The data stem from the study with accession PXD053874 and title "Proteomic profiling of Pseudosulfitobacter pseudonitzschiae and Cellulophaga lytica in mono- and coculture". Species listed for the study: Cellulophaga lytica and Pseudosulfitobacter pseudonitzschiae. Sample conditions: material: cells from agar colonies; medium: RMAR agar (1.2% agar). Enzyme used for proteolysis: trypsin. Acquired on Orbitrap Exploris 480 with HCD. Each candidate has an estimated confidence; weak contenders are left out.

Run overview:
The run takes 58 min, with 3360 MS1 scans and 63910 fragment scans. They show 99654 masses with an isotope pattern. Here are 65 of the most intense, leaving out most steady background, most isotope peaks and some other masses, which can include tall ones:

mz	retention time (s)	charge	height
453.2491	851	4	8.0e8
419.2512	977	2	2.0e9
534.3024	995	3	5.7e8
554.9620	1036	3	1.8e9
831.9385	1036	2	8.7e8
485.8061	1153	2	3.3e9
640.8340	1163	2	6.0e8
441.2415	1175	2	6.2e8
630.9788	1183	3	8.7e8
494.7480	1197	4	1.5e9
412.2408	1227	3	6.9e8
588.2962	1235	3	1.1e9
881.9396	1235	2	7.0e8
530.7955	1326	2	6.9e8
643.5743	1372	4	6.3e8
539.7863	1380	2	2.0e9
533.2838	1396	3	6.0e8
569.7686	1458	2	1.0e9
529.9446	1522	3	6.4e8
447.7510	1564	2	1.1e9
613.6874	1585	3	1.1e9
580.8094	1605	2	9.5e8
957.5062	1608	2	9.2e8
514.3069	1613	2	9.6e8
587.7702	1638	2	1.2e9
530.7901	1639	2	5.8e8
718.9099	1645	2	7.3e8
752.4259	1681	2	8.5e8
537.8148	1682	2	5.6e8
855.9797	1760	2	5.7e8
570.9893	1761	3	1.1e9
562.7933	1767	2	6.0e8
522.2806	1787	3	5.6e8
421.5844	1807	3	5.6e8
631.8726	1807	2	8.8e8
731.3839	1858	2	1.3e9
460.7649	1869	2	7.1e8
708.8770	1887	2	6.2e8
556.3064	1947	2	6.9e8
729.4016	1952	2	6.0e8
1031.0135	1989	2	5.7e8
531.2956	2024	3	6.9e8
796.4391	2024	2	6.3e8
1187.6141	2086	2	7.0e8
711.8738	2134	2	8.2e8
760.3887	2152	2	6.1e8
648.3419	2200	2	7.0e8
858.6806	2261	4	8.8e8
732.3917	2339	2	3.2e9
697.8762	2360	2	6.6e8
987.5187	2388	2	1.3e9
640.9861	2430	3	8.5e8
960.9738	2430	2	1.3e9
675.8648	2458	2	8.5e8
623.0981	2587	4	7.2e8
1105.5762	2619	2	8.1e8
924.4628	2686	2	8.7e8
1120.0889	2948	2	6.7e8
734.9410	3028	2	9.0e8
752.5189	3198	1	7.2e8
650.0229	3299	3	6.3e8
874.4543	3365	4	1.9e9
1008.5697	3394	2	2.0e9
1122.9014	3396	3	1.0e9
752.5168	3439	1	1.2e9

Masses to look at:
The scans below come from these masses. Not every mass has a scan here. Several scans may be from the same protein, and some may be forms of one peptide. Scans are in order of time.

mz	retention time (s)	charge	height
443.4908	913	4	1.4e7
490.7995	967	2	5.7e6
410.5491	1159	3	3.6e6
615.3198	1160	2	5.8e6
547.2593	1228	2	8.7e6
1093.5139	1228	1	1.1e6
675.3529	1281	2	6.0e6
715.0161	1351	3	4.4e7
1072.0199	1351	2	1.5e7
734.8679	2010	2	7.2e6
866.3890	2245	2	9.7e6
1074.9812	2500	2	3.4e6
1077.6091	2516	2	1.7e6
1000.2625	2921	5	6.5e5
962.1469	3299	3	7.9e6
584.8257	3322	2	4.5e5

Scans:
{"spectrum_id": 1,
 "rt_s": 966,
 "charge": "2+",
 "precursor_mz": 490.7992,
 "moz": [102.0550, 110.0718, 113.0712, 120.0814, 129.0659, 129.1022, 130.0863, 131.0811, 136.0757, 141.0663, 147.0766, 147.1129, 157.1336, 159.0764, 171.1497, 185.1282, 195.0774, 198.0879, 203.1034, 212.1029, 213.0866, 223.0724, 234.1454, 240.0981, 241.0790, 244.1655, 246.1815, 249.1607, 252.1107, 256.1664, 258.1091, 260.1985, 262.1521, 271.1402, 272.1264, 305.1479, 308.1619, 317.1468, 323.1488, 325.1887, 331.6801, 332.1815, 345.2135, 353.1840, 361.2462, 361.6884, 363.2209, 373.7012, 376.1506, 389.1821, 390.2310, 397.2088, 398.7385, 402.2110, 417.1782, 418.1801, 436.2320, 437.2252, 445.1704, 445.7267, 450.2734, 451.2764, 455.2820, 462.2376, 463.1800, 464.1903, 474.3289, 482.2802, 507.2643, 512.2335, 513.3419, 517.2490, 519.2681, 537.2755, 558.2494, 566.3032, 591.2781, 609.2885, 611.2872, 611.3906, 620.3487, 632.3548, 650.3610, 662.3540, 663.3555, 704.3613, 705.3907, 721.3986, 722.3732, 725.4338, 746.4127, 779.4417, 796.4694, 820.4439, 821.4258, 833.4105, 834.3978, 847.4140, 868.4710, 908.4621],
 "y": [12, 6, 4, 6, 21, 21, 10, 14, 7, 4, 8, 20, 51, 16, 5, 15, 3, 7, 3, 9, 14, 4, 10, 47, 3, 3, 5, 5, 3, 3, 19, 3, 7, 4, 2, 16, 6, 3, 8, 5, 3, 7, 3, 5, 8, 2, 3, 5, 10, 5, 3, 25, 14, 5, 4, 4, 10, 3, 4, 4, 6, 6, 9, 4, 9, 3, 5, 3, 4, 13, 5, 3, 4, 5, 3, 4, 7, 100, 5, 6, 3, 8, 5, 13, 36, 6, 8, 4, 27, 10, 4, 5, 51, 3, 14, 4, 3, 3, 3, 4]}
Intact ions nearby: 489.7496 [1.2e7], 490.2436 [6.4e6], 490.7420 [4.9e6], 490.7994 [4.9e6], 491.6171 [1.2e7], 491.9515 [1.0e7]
Proposed sequence: AIANHITLK, 99%
Protein: Cof-like hydrolase (Celly_0507, F0RA13)
Ion assignments: 110.07: immonium H | 129.10: y1-H2O | 130.09: y1-NH3 | 147.11: y1 | 157.13: a2 | 185.13: b2 | 256.17: b3 | 260.20: y2 | 323.15: int ANH | 353.18: b4-NH3 | 361.25: y3 | 363.22: y6++ | 390.23: y7-NH3++ | 398.74: y7++ | 436.23: int IANH | 455.28: y8++ | 474.33: y4 | 482.28: prec-NH3++ | 507.26: b5 | 611.39: y5 | 620.35: b6 | 721.40: b7 | 725.43: y6 | 779.44: y7-NH3 | 796.47: y7
Another precursor seems to contribute: EQLPDYSK (2+), giving 234.15: y2 | 258.11: b2 | 397.21: y3 | 512.23: y4 | 609.29: y5 | 722.37: y6

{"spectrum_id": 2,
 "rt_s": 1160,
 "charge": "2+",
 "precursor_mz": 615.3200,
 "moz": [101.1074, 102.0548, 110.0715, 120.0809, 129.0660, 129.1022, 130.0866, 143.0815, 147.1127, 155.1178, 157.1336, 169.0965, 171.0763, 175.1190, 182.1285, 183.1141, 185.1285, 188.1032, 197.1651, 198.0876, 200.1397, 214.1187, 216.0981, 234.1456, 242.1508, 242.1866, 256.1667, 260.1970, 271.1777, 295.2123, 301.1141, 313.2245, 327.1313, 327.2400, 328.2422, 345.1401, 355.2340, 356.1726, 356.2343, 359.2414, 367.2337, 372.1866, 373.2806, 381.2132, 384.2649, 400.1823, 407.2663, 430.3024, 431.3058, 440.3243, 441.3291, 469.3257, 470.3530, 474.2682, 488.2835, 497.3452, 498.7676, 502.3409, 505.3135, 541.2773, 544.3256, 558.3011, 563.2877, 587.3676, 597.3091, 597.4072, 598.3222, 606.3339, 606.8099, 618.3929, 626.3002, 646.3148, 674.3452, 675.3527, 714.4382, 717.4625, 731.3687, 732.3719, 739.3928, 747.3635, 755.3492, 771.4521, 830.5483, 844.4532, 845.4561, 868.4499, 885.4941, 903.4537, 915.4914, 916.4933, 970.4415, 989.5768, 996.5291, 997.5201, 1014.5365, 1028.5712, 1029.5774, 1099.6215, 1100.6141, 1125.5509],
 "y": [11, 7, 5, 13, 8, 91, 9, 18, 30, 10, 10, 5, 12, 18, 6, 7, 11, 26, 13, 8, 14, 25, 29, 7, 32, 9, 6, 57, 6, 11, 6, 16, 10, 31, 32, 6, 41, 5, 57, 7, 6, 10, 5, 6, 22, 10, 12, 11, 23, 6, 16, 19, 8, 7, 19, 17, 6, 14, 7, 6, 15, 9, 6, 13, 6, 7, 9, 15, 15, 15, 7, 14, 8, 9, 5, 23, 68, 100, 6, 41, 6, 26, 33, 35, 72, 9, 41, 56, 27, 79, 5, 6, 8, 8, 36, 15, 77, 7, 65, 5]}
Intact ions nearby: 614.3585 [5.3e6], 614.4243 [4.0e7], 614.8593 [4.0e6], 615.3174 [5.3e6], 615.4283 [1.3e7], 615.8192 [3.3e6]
Proposed sequence: NTENGVAHFIK, 99%
Protein: Cof-like hydrolase (Celly_0507, F0RA13)
Ion assignments: 101.11: immonium K | 102.05: immonium E | 110.07: immonium H | 120.08: immonium F | 129.10: y1-H2O | 130.09: y1-NH3 | 147.11: y1 | 188.10: a2 | 198.09: b2-H2O | 216.10: b2 | 242.19: y2-H2O | 260.20: y2 | 327.13: b3-H2O | 345.14: b3 | 407.27: y3 | 498.77: y9-H2O++ | 544.33: y4 | 558.30: y10++ | 606.81: prec-NH3++ | 714.44: y6 | 771.45: y7 | 885.49: y8 | 970.44: b9 | 996.53: y9-H2O | 997.52: y9-NH3 | 1014.54: y9
Another precursor seems to contribute: KALAIGADEAIR (2+), giving 175.12: y1 | 200.14: b2 | 313.22: b3 | 359.24: y3 | 488.28: y4 | 497.35: b5 | 674.35: y6 | 731.37: y7 | 844.45: y8 | 915.49: y9 | 1028.57: y10

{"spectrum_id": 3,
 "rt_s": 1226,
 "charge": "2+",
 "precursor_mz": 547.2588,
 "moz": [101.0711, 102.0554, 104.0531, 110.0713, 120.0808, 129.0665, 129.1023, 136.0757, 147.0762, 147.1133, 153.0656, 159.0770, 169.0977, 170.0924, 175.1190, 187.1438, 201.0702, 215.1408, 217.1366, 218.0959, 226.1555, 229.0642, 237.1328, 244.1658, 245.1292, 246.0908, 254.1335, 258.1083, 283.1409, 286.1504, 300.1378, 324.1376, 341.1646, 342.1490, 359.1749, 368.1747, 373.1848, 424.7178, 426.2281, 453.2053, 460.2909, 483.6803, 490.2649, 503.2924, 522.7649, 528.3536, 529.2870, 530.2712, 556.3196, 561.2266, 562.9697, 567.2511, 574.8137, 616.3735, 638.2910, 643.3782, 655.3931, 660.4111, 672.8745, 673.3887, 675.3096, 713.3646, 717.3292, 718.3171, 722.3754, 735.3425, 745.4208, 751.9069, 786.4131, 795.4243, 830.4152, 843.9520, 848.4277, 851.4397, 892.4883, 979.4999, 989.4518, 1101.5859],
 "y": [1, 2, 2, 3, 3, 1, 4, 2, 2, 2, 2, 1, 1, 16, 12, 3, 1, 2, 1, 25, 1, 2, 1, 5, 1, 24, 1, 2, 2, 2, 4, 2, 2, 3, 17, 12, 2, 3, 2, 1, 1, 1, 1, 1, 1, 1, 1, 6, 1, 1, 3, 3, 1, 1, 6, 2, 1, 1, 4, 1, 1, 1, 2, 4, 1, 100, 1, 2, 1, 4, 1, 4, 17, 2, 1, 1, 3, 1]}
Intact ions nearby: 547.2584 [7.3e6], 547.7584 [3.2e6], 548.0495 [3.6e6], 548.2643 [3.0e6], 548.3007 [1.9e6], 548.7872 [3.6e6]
Proposed sequence: NMLPANYDR, 99%
Protein: Uncharacterized protein (Celly_0893, F0RDH7)
Ion assignments: 104.05: immonium M | 136.08: immonium Y | 169.10: int PA | 175.12: y1 | 218.10: a2 | 229.06: b2-NH3 | 246.09: b2 | 283.14: int PAN | 341.16: b3-H2O | 342.15: b3-NH3 | 359.17: b3 | 368.17: y6++ | 424.72: y7++ | 453.21: y3 | 561.23: int PANYD | 567.25: y4 | 638.29: y5 | 717.33: y6-H2O | 718.32: y6-NH3 | 735.34: y6 | 830.42: y7-H2O | 848.43: y7

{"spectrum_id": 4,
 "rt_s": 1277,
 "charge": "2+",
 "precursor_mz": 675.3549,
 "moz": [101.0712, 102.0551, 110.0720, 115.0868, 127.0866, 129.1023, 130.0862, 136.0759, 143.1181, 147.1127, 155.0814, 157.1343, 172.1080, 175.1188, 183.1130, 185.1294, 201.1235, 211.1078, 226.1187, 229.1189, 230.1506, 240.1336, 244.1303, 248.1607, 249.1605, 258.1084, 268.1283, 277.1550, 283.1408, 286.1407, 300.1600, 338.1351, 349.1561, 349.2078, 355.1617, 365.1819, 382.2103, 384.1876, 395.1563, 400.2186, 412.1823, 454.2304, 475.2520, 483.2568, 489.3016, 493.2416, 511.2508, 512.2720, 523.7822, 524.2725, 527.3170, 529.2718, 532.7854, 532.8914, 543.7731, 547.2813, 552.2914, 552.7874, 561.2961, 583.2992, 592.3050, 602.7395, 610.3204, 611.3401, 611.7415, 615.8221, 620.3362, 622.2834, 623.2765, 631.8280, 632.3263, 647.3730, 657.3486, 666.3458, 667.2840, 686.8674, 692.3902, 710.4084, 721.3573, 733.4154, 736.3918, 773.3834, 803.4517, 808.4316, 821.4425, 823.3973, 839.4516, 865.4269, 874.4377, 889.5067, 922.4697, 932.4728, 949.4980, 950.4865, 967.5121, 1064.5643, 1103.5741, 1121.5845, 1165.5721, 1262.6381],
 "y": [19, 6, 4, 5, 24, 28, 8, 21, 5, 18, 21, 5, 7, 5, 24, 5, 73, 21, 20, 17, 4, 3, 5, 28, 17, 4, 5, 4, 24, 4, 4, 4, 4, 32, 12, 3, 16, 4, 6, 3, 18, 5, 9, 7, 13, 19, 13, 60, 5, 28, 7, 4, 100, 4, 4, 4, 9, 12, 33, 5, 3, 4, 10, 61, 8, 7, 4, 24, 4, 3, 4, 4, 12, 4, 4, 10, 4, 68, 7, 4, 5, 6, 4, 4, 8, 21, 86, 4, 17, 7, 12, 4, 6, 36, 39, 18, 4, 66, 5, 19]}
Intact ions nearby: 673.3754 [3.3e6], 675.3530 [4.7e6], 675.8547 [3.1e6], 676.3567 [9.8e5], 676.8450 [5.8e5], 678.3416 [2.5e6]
Proposed sequence: EVGPQEVVYTTK, 99%
Protein: Uncharacterized protein (Celly_0893, F0RDH7)
Ion assignments: 101.07: immonium Q | 102.06: a1 | 127.09: int GP-CO | 129.10: y1-H2O | 130.09: y1-NH3 | 136.08: immonium Y | 147.11: y1 | 155.08: int GP | 201.12: a2 | 211.11: b2-H2O | 226.12: int PQ | 229.12: b2 | 230.15: y2-H2O | 248.16: y2 | 258.11: int QE | 268.13: b3-H2O | 283.14: int GPQ | 286.14: b3 | 349.21: y3 | 355.16: int PQE | 365.18: b4-H2O | 382.21: int VGPQ | 412.18: int GPQE | 454.23: int PQEV | 475.25: y8-H2O++ | 483.26: a5 | 493.24: b5-H2O | 511.25: b5 | 512.27: y4 | 523.78: y9-H2O++ | 524.27: y9-NH3++ | 532.79: y9++ | 552.29: y10-H2O++ | 552.79: y10-NH3++ | 561.30: y10++ | 611.34: y5 | 622.28: b6-H2O | 666.35: prec-H2O++ | 710.41: y6 | 721.36: b7-H2O | 821.44: y7-H2O | 839.45: y7 | 949.50: y8-H2O | 950.49: y8-NH3 | 967.51: y8 | 1064.56: y9 | 1103.57: y10-H2O | 1121.58: y10

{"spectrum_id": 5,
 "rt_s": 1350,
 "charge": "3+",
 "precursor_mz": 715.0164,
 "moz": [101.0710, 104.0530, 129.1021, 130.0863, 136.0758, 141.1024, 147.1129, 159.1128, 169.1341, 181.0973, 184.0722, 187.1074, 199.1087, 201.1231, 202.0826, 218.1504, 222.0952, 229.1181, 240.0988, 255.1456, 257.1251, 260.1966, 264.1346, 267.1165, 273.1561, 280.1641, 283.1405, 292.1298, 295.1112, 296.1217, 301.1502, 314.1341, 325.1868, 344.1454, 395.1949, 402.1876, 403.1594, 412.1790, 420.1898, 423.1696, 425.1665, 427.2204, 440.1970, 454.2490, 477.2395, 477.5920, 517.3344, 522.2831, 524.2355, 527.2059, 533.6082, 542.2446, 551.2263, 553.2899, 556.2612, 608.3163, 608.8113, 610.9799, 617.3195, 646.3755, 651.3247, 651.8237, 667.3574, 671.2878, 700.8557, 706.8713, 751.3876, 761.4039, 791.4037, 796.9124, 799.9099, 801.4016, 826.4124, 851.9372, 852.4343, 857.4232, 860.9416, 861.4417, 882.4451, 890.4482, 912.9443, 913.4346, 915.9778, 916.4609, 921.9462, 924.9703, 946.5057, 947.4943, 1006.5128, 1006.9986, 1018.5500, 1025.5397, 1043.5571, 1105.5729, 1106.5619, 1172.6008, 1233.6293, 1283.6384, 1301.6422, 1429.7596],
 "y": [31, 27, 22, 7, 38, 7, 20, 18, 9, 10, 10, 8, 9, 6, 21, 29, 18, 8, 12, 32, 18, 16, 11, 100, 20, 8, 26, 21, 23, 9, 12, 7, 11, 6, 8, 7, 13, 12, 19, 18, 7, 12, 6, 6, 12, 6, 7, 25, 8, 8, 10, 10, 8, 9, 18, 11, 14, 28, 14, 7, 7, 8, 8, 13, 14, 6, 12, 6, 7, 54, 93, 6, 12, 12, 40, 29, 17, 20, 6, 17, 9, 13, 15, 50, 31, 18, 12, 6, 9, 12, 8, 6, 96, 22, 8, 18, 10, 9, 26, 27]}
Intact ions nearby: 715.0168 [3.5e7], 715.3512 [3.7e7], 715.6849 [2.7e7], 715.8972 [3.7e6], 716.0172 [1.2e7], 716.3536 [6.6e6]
Proposed sequence: MYQQYPVQSKEDEASVLK, 99%
Protein: Uncharacterized protein (Celly_0893, F0RDH7)
Ion assignments: 101.07: immonium Q | 104.05: immonium M | 129.10: y1-H2O | 130.09: y1-NH3 | 136.08: immonium Y | 147.11: y1 | 260.20: y2 | 267.12: a2 | 295.11: b2 | 325.19: int PVQ | 420.19: int YQQ | 423.17: b3 | 517.33: y5 | 551.23: b4 | 553.29: y10++ | 608.32: y11-H2O++ | 608.81: y11-NH3++ | 617.32: y11++ | 646.38: y6 | 706.87: y13-NH3++ | 761.40: y7 | 796.91: y14++ | 851.94: y15-H2O++ | 852.43: y15-NH3++ | 860.94: y15++ | 861.44: y15++ M+1 | 890.45: y8 | 916.46: y16-NH3++ | 924.97: y16++ | 1018.55: y9 | 1105.57: y10 | 1233.63: y11 | 1429.76: y13

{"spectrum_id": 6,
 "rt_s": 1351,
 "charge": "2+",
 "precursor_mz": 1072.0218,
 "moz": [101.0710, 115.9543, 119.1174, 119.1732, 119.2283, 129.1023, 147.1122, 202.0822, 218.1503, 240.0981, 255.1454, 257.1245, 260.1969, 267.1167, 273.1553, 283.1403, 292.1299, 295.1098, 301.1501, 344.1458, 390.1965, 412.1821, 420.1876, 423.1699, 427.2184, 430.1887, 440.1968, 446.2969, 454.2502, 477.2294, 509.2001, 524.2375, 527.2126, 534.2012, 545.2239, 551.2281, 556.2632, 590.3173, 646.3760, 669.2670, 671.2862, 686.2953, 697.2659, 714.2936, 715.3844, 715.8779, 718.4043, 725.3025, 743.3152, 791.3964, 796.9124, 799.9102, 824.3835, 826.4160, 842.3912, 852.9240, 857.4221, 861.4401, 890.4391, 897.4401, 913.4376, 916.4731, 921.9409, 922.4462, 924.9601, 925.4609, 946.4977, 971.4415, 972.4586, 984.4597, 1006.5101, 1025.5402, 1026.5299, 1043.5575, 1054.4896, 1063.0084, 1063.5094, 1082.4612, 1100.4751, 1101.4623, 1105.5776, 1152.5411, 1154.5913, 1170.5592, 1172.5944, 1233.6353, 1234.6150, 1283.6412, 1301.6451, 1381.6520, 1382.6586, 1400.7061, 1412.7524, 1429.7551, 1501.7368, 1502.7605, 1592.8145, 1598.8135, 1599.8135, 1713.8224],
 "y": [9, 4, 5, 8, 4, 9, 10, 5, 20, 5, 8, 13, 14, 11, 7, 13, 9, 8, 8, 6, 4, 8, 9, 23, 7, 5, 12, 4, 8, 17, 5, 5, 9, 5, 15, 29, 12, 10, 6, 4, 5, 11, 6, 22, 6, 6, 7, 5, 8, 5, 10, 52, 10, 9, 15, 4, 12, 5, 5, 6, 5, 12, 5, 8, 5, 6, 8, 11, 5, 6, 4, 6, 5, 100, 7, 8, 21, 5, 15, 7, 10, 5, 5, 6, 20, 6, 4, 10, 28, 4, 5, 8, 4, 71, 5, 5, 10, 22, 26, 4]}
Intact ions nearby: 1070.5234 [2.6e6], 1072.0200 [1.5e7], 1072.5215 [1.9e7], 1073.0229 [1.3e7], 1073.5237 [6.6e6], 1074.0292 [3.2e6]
Same neutral mass as scan 5, in a different charge state and at about the same time. Shared peaks include scan 5's y2, y6, y8, y10, y11, y13, y14++ and y16++.
Proposed sequence: MYQQYPVQSKEDEASVLK, 99%
Protein: Uncharacterized protein (Celly_0893, F0RDH7)
Ion assignments: 101.07: immonium Q | 129.10: y1-H2O | 147.11: y1 | 260.20: y2 | 267.12: a2 | 295.11: b2 | 420.19: int YQQ | 423.17: b3 | 446.30: y4 | 534.20: b4-NH3 | 551.23: b4 | 646.38: y6 | 686.30: a5 | 697.27: b5-NH3 | 714.29: b5 | 715.38: y13++ | 796.91: y14++ | 890.44: y8 | 924.96: y16++ | 925.46: y16++ M+1 | 1006.51: y17++ | 1063.01: prec-H2O++ | 1063.51: prec-NH3++ | 1105.58: y10 | 1233.64: y11 | 1382.66: b11 | 1429.76: y13 | 1592.81: y14

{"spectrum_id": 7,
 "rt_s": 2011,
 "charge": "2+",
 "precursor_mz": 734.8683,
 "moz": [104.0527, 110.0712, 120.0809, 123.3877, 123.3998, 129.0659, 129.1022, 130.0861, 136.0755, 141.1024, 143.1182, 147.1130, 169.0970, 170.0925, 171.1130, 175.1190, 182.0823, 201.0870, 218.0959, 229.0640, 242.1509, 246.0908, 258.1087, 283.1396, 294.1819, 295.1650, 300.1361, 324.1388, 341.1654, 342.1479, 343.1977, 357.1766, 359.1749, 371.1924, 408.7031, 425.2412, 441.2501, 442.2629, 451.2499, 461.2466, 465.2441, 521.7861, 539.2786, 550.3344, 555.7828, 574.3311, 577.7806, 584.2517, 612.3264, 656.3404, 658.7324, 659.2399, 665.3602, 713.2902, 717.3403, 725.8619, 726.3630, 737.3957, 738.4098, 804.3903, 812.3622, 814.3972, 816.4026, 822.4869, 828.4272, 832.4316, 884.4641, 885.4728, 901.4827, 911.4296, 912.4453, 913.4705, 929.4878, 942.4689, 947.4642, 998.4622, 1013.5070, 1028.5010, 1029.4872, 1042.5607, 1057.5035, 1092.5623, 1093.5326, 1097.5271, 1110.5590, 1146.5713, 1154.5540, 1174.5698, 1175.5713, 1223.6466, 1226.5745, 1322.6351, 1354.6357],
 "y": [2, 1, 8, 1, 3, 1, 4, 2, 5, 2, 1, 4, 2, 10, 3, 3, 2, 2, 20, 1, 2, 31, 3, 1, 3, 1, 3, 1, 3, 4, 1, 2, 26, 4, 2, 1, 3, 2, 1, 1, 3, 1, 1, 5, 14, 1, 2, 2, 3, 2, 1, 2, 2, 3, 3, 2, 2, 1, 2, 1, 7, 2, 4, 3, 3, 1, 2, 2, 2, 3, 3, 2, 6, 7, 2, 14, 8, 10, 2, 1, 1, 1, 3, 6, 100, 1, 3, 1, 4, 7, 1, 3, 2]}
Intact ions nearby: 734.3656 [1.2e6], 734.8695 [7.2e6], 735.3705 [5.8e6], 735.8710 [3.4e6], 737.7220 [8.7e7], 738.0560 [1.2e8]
Against scan 3, this peptide measures about 375.22 Da heavier. Shared peaks include scan 3's b2 and b3. Moved by the same mass: that scan's y1 to 550.33 (y4 here), y3 to 828.43 (y6 here), y4 to 942.47 (y7 here), y5 to 1013.51 (y8 here), y6 to 1110.56 (y9 here).
Proposed sequence: NMLPANYDRVLY, 99%
Protein: Uncharacterized protein (Celly_0893, F0RDH7)
Ion assignments: 104.05: immonium M | 136.08: immonium Y | 141.10: int PA-CO | 169.10: int PA | 182.08: y1 | 218.10: a2 | 229.06: b2-NH3 | 246.09: b2 | 283.14: int PAN | 295.17: y2 | 341.17: b3-H2O | 342.15: b3-NH3 | 359.17: b3 | 550.33: y4 | 555.78: y9++ | 612.33: y10++ | 665.36: y5 | 725.86: prec-H2O++ | 726.36: prec-H2O++ M+1 | 828.43: y6 | 942.47: y7 | 1013.51: y8 | 1093.53: y9-NH3 | 1110.56: y9 | 1146.57: a10 | 1174.57: b10 | 1223.65: y10
Another precursor seems to contribute: LGAEVSVVEYMDR (2+), giving 171.11: b2 | 175.12: y1 | 242.15: b3 | 371.19: b4 | 584.25: y4 | 713.29: y5 | 812.36: y6 | 911.43: y7 | 998.46: y8 | 1097.53: y9 | 1226.57: y10 | 1354.64: y12

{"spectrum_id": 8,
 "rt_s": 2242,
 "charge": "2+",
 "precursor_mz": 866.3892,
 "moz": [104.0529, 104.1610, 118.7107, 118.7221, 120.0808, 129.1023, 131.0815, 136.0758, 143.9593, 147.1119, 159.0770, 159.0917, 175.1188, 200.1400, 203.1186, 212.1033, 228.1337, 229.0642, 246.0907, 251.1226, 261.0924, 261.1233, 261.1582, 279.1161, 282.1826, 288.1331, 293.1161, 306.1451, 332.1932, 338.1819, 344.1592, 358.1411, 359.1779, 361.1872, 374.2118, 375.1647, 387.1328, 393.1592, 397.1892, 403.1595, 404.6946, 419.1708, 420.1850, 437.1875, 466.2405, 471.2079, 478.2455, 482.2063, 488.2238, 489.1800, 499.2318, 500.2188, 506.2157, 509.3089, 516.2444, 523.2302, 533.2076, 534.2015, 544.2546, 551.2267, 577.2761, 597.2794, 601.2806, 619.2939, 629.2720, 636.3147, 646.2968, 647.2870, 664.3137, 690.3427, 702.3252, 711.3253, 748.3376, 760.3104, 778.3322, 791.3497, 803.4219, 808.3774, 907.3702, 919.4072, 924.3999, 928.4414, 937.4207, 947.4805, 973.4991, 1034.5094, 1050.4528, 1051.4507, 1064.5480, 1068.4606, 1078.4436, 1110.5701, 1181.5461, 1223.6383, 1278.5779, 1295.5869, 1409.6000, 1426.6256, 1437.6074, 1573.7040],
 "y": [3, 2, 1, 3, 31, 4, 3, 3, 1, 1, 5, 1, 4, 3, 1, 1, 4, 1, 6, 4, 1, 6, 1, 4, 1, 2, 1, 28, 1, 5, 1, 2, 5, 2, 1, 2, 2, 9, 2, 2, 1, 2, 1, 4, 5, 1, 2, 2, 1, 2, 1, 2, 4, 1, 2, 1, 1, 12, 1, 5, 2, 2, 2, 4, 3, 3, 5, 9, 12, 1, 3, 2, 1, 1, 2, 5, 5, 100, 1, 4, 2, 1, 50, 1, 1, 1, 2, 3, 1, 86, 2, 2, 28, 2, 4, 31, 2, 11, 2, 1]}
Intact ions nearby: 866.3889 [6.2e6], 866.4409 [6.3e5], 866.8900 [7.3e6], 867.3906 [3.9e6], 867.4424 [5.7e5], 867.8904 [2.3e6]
Proposed sequence: SAFMNLMEPNMQYR, 99%
Protein: Uncharacterized protein (Celly_0893, F0RDH7)
Ion assignments: 104.05: immonium M | 120.08: immonium F | 131.08: a2 | 136.08: immonium Y | 159.08: b2 | 175.12: y1 | 200.14: int NL-CO | 212.10: int PN | 228.13: int NL | 246.09: int MN | 251.12: int FM-CO | 261.09: int ME | 279.12: int FM | 288.13: b3-H2O | 306.15: b3 | 338.18: y2 | 358.14: int MEP | 359.18: int MNL | 393.16: int FMN | 419.17: b4-H2O | 437.19: b4 | 466.24: y3 | 523.23: a5 | 534.20: b5-NH3 | 551.23: b5 | 597.28: y4 | 636.31: a6 | 646.30: b6-H2O | 647.29: b6-NH3 | 664.31: b6 | 711.33: y5 | 778.33: b7-NH3 | 791.35: y6-NH3 | 808.38: y6 | 907.37: b8-NH3 | 919.41: y7-H2O | 924.40: b8 | 937.42: y7 | 1050.45: y8-H2O | 1051.45: y8-H2O M+1 | 1068.46: y8 | 1181.55: y9 | 1295.59: y10 | 1409.60: y11-NH3 | 1426.63: y11 | 1573.70: y12

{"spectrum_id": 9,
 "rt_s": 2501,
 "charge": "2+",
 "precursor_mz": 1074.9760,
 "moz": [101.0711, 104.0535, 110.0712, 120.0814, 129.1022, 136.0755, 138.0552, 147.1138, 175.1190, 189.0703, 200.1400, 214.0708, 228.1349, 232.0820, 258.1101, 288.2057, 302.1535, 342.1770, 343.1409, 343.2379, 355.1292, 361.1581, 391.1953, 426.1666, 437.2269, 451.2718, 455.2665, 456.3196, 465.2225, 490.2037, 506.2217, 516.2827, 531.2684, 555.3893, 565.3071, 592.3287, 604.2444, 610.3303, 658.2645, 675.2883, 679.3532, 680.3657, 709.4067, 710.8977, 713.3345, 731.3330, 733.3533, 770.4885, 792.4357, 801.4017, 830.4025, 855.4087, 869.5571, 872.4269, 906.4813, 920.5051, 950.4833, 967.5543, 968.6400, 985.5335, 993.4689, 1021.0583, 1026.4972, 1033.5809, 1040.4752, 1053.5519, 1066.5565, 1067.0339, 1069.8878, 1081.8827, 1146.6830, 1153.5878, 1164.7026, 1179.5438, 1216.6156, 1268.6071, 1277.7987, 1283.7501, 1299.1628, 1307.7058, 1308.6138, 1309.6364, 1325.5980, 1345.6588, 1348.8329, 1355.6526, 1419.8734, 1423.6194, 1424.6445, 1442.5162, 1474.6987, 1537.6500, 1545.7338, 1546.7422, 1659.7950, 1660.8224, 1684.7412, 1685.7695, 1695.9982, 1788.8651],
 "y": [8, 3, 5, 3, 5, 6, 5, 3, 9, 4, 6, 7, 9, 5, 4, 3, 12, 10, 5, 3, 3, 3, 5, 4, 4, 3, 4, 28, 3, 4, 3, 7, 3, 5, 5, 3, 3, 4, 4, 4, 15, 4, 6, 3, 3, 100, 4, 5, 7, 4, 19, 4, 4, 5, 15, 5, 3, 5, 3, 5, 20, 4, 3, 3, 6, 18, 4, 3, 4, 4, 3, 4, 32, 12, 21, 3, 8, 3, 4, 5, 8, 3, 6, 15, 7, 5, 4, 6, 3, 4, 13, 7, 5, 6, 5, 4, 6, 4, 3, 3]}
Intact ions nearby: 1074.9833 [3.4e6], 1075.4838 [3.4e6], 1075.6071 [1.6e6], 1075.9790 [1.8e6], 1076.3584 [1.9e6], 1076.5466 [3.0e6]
Proposed sequence: MGLYFNDEWYVPQDSER, 99%
Protein: Cof-like hydrolase (Celly_0507, F0RA13)
Ion assignments: 101.07: immonium Q | 104.05: immonium M | 120.08: immonium F | 136.08: immonium Y | 175.12: y1 | 189.07: b2 | 302.15: b3 | 391.20: y3 | 465.22: b4 | 506.22: y4 | 731.33: y6 | 830.40: y7 | 993.47: y8 | 1179.54: y9 | 1423.62: y11 | 1537.65: y12 | 1684.74: y13
Another precursor seems to contribute: NINIGM(+15.99)AAALPDGNLIVPVIK (2+), giving 147.11: y1 | 228.13: b2 | 342.18: b3 | 456.32: y4 | 555.39: y5 | 872.43: b9 | 1164.70: y11

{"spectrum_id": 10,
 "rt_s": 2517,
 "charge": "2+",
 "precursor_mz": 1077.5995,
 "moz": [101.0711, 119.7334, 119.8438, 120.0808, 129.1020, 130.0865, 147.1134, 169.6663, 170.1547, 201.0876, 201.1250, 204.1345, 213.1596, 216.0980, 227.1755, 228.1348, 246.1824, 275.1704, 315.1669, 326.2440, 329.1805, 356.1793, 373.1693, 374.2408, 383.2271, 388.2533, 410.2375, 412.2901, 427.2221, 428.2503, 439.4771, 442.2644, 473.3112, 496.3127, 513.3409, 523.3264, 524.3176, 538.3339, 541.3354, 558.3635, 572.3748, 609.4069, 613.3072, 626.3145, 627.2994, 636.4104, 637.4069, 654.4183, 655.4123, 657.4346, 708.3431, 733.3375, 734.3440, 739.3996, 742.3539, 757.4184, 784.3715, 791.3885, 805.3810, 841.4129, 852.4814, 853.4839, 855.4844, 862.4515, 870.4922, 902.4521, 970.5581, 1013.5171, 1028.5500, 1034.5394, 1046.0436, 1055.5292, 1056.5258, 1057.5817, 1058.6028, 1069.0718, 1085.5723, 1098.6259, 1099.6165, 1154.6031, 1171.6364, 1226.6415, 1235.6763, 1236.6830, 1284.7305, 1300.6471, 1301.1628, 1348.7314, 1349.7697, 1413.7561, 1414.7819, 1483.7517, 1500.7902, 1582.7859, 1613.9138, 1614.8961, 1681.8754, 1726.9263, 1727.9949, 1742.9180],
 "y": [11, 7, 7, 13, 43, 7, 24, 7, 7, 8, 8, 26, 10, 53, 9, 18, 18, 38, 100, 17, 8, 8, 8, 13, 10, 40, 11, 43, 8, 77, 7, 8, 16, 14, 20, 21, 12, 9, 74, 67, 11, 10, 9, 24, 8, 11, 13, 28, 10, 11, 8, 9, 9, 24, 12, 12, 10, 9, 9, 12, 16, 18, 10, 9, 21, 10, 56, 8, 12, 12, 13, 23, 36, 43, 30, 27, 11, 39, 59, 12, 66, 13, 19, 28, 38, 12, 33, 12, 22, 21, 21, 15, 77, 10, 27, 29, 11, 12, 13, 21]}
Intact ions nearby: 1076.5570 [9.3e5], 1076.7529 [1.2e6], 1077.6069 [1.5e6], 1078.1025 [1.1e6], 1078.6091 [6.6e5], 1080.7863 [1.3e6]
Proposed sequence: SQVLLLSEINSPDTVGIIAGK, 90%
Protein: Glycosyl transferase group 1 (Celly_2727, F0RAI1)
Ion assignments: 101.07: immonium Q | 129.10: y1-H2O | 130.09: y1-NH3 | 147.11: y1 | 201.13: int LS | 204.13: y2 | 213.16: int VL | 216.10: b2 | 227.18: int LL | 228.13: int QV | 275.17: y3 | 315.17: b3 | 326.24: int VLL | 373.17: int DTVG | 388.25: y4 | 410.24: b4-H2O | 428.25: b4 | 513.34: a5 | 523.33: b5-H2O | 541.34: b5 | 558.36: y6 | 636.41: b6-H2O | 654.42: b6 | 657.43: y7 | 852.48: b8-H2O | 855.48: y9-H2O | 870.49: b8 | 970.56: y10 | 1057.58: y11 | 1154.60: y12-NH3 | 1171.64: y12 | 1284.73: y13 | 1413.76: y14 | 1483.75: y15-NH3 | 1500.79: y15

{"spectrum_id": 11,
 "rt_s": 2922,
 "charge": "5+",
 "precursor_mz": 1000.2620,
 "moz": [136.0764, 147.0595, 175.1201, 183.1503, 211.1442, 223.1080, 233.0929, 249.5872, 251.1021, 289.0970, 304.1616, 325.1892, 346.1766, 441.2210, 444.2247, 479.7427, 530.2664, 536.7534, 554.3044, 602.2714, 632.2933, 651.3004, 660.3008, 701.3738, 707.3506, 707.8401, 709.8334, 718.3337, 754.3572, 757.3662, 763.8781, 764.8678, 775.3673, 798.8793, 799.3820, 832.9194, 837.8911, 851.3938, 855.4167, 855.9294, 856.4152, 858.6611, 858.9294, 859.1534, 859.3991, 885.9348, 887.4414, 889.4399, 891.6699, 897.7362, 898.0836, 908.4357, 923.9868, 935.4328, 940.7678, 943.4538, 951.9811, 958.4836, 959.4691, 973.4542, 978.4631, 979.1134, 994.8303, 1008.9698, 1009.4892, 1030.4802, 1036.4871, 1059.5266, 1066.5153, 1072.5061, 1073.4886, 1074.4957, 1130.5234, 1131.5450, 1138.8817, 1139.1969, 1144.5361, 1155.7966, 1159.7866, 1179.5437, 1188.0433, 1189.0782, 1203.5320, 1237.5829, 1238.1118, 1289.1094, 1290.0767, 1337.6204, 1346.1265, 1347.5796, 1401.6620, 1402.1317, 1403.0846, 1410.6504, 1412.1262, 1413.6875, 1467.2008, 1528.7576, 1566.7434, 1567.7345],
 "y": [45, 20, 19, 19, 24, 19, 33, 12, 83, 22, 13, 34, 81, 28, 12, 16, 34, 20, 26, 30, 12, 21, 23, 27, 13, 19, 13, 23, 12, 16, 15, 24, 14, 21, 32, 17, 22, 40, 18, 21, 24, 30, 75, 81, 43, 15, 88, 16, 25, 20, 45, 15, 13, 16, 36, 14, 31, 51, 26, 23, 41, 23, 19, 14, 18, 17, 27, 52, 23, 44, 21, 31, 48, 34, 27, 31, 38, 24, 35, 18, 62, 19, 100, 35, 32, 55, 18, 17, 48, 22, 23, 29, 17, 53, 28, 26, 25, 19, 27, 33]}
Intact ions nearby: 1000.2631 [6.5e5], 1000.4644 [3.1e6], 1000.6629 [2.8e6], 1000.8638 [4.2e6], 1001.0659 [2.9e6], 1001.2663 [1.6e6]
Proposed sequence: unknown

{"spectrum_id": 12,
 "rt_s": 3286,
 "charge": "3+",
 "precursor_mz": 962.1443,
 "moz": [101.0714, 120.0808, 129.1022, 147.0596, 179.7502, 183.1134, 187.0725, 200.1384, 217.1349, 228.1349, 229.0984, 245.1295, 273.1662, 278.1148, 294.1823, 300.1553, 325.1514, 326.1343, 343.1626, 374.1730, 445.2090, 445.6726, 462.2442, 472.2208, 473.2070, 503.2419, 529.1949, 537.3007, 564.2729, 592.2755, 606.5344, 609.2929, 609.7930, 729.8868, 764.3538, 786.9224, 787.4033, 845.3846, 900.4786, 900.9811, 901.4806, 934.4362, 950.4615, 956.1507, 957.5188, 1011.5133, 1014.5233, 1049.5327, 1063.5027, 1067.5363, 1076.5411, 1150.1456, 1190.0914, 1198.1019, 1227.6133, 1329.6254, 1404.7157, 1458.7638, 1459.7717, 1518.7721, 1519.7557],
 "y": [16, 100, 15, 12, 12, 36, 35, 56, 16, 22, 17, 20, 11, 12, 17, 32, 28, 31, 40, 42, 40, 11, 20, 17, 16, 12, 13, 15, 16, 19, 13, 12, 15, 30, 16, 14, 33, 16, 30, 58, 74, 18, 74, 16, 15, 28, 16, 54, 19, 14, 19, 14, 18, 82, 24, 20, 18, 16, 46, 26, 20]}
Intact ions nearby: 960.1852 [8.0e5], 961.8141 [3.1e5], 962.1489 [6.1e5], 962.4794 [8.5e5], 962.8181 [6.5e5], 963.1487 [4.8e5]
Proposed sequence: QVDFPFEAFTAINNQLVYSYDKFK, 99%
Protein: Uncharacterized protein (Celly_0893, F0RDH7)
Ion assignments: 101.07: a1 | 120.08: immonium F | 129.10: y1-H2O | 200.14: a2 | 217.13: int FP-CO | 228.13: b2 | 245.13: int FP | 294.18: y2 | 325.15: b3-H2O | 326.13: b3-NH3 | 343.16: b3 | 374.17: int PFE | 445.21: int PFEA | 472.22: b4-H2O | 473.21: b4-NH3 | 529.19: int YSYD | 537.30: y4 | 592.28: int PFEAF | 787.40: y6 | 845.38: b7-H2O | 934.44: b8 | 950.46: y7 | 956.15: prec-H2O+++ | 1011.51: y17++ | 1049.53: y8 | 1063.50: b9-H2O | 1067.54: y18-NH3++ | 1198.10: y20++ | 1404.72: y11 | 1518.77: y12

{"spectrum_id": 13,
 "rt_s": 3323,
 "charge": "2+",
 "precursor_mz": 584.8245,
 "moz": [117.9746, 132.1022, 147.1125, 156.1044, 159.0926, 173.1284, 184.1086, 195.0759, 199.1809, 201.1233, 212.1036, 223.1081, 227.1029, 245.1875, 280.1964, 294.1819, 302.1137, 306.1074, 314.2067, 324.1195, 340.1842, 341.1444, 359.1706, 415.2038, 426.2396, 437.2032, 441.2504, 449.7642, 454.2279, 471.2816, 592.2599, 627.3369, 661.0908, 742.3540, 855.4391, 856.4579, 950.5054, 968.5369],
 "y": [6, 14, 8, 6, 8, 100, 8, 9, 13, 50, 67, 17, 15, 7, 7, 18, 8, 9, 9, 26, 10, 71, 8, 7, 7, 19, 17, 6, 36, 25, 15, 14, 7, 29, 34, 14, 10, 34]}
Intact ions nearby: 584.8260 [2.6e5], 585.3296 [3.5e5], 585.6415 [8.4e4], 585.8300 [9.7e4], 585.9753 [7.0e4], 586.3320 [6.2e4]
Proposed sequence: SLLLDWFFK, 99%
Protein: Glycosyl transferase group 1 (Celly_2727, F0RAI1)
Ion assignments: 147.11: y1 | 159.09: immonium W | 173.13: a2 | 201.12: b2 | 294.18: y2 | 302.11: int DW | 314.21: b3 | 441.25: y3 | 627.34: y4 | 742.35: y5 | 855.44: y6 | 950.51: y7-H2O | 968.54: y7

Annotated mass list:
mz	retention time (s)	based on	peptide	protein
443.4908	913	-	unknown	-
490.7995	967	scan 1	AIANHITLK	Cof-like hydrolase (F0RA13)
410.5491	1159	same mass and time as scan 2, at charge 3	NTENGVAHFIK	Cof-like hydrolase (F0RA13)
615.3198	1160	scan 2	NTENGVAHFIK	Cof-like hydrolase (F0RA13)
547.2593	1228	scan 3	NMLPANYDR	Uncharacterized protein (F0RDH7)
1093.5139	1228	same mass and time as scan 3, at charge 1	NMLPANYDR	Uncharacterized protein (F0RDH7)
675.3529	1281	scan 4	EVGPQEVVYTTK	Uncharacterized protein (F0RDH7)
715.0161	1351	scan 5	MYQQYPVQSKEDEASVLK	Uncharacterized protein (F0RDH7)
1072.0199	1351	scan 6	MYQQYPVQSKEDEASVLK	Uncharacterized protein (F0RDH7)
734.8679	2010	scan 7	NMLPANYDRVLY	Uncharacterized protein (F0RDH7)
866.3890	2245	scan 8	SAFMNLMEPNMQYR	Uncharacterized protein (F0RDH7)
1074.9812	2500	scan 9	MGLYFNDEWYVPQDSER	Cof-like hydrolase (F0RA13)
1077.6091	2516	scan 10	SQVLLLSEINSPDTVGIIAGK	Glycosyl transferase group 1 (F0RAI1)
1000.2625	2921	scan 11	unknown	-
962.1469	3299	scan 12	QVDFPFEAFTAINNQLVYSYDKFK	Uncharacterized protein (F0RDH7)
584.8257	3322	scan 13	SLLLDWFFK	Glycosyl transferase group 1 (F0RAI1)

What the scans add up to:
- Scans 1, 2 and 9: 3 peptides of Cof-like hydrolase (Celly_0507, F0RA13). These scans cover residues 102-118 and 242-261 of its 266 residues.
- Scans 3, 4, 5, 6, 7, 8 and 12: 6 peptides of Uncharacterized protein (Celly_0893, F0RDH7). These scans cover residues 60-71, 98-121, 125-156 and 185-196 of its 196 residues.
- Scans 10 and 13: 2 peptides of Glycosyl transferase group 1 (Celly_2727, F0RAI1). These scans cover residues 322-342 and 386-394 of its 428 residues.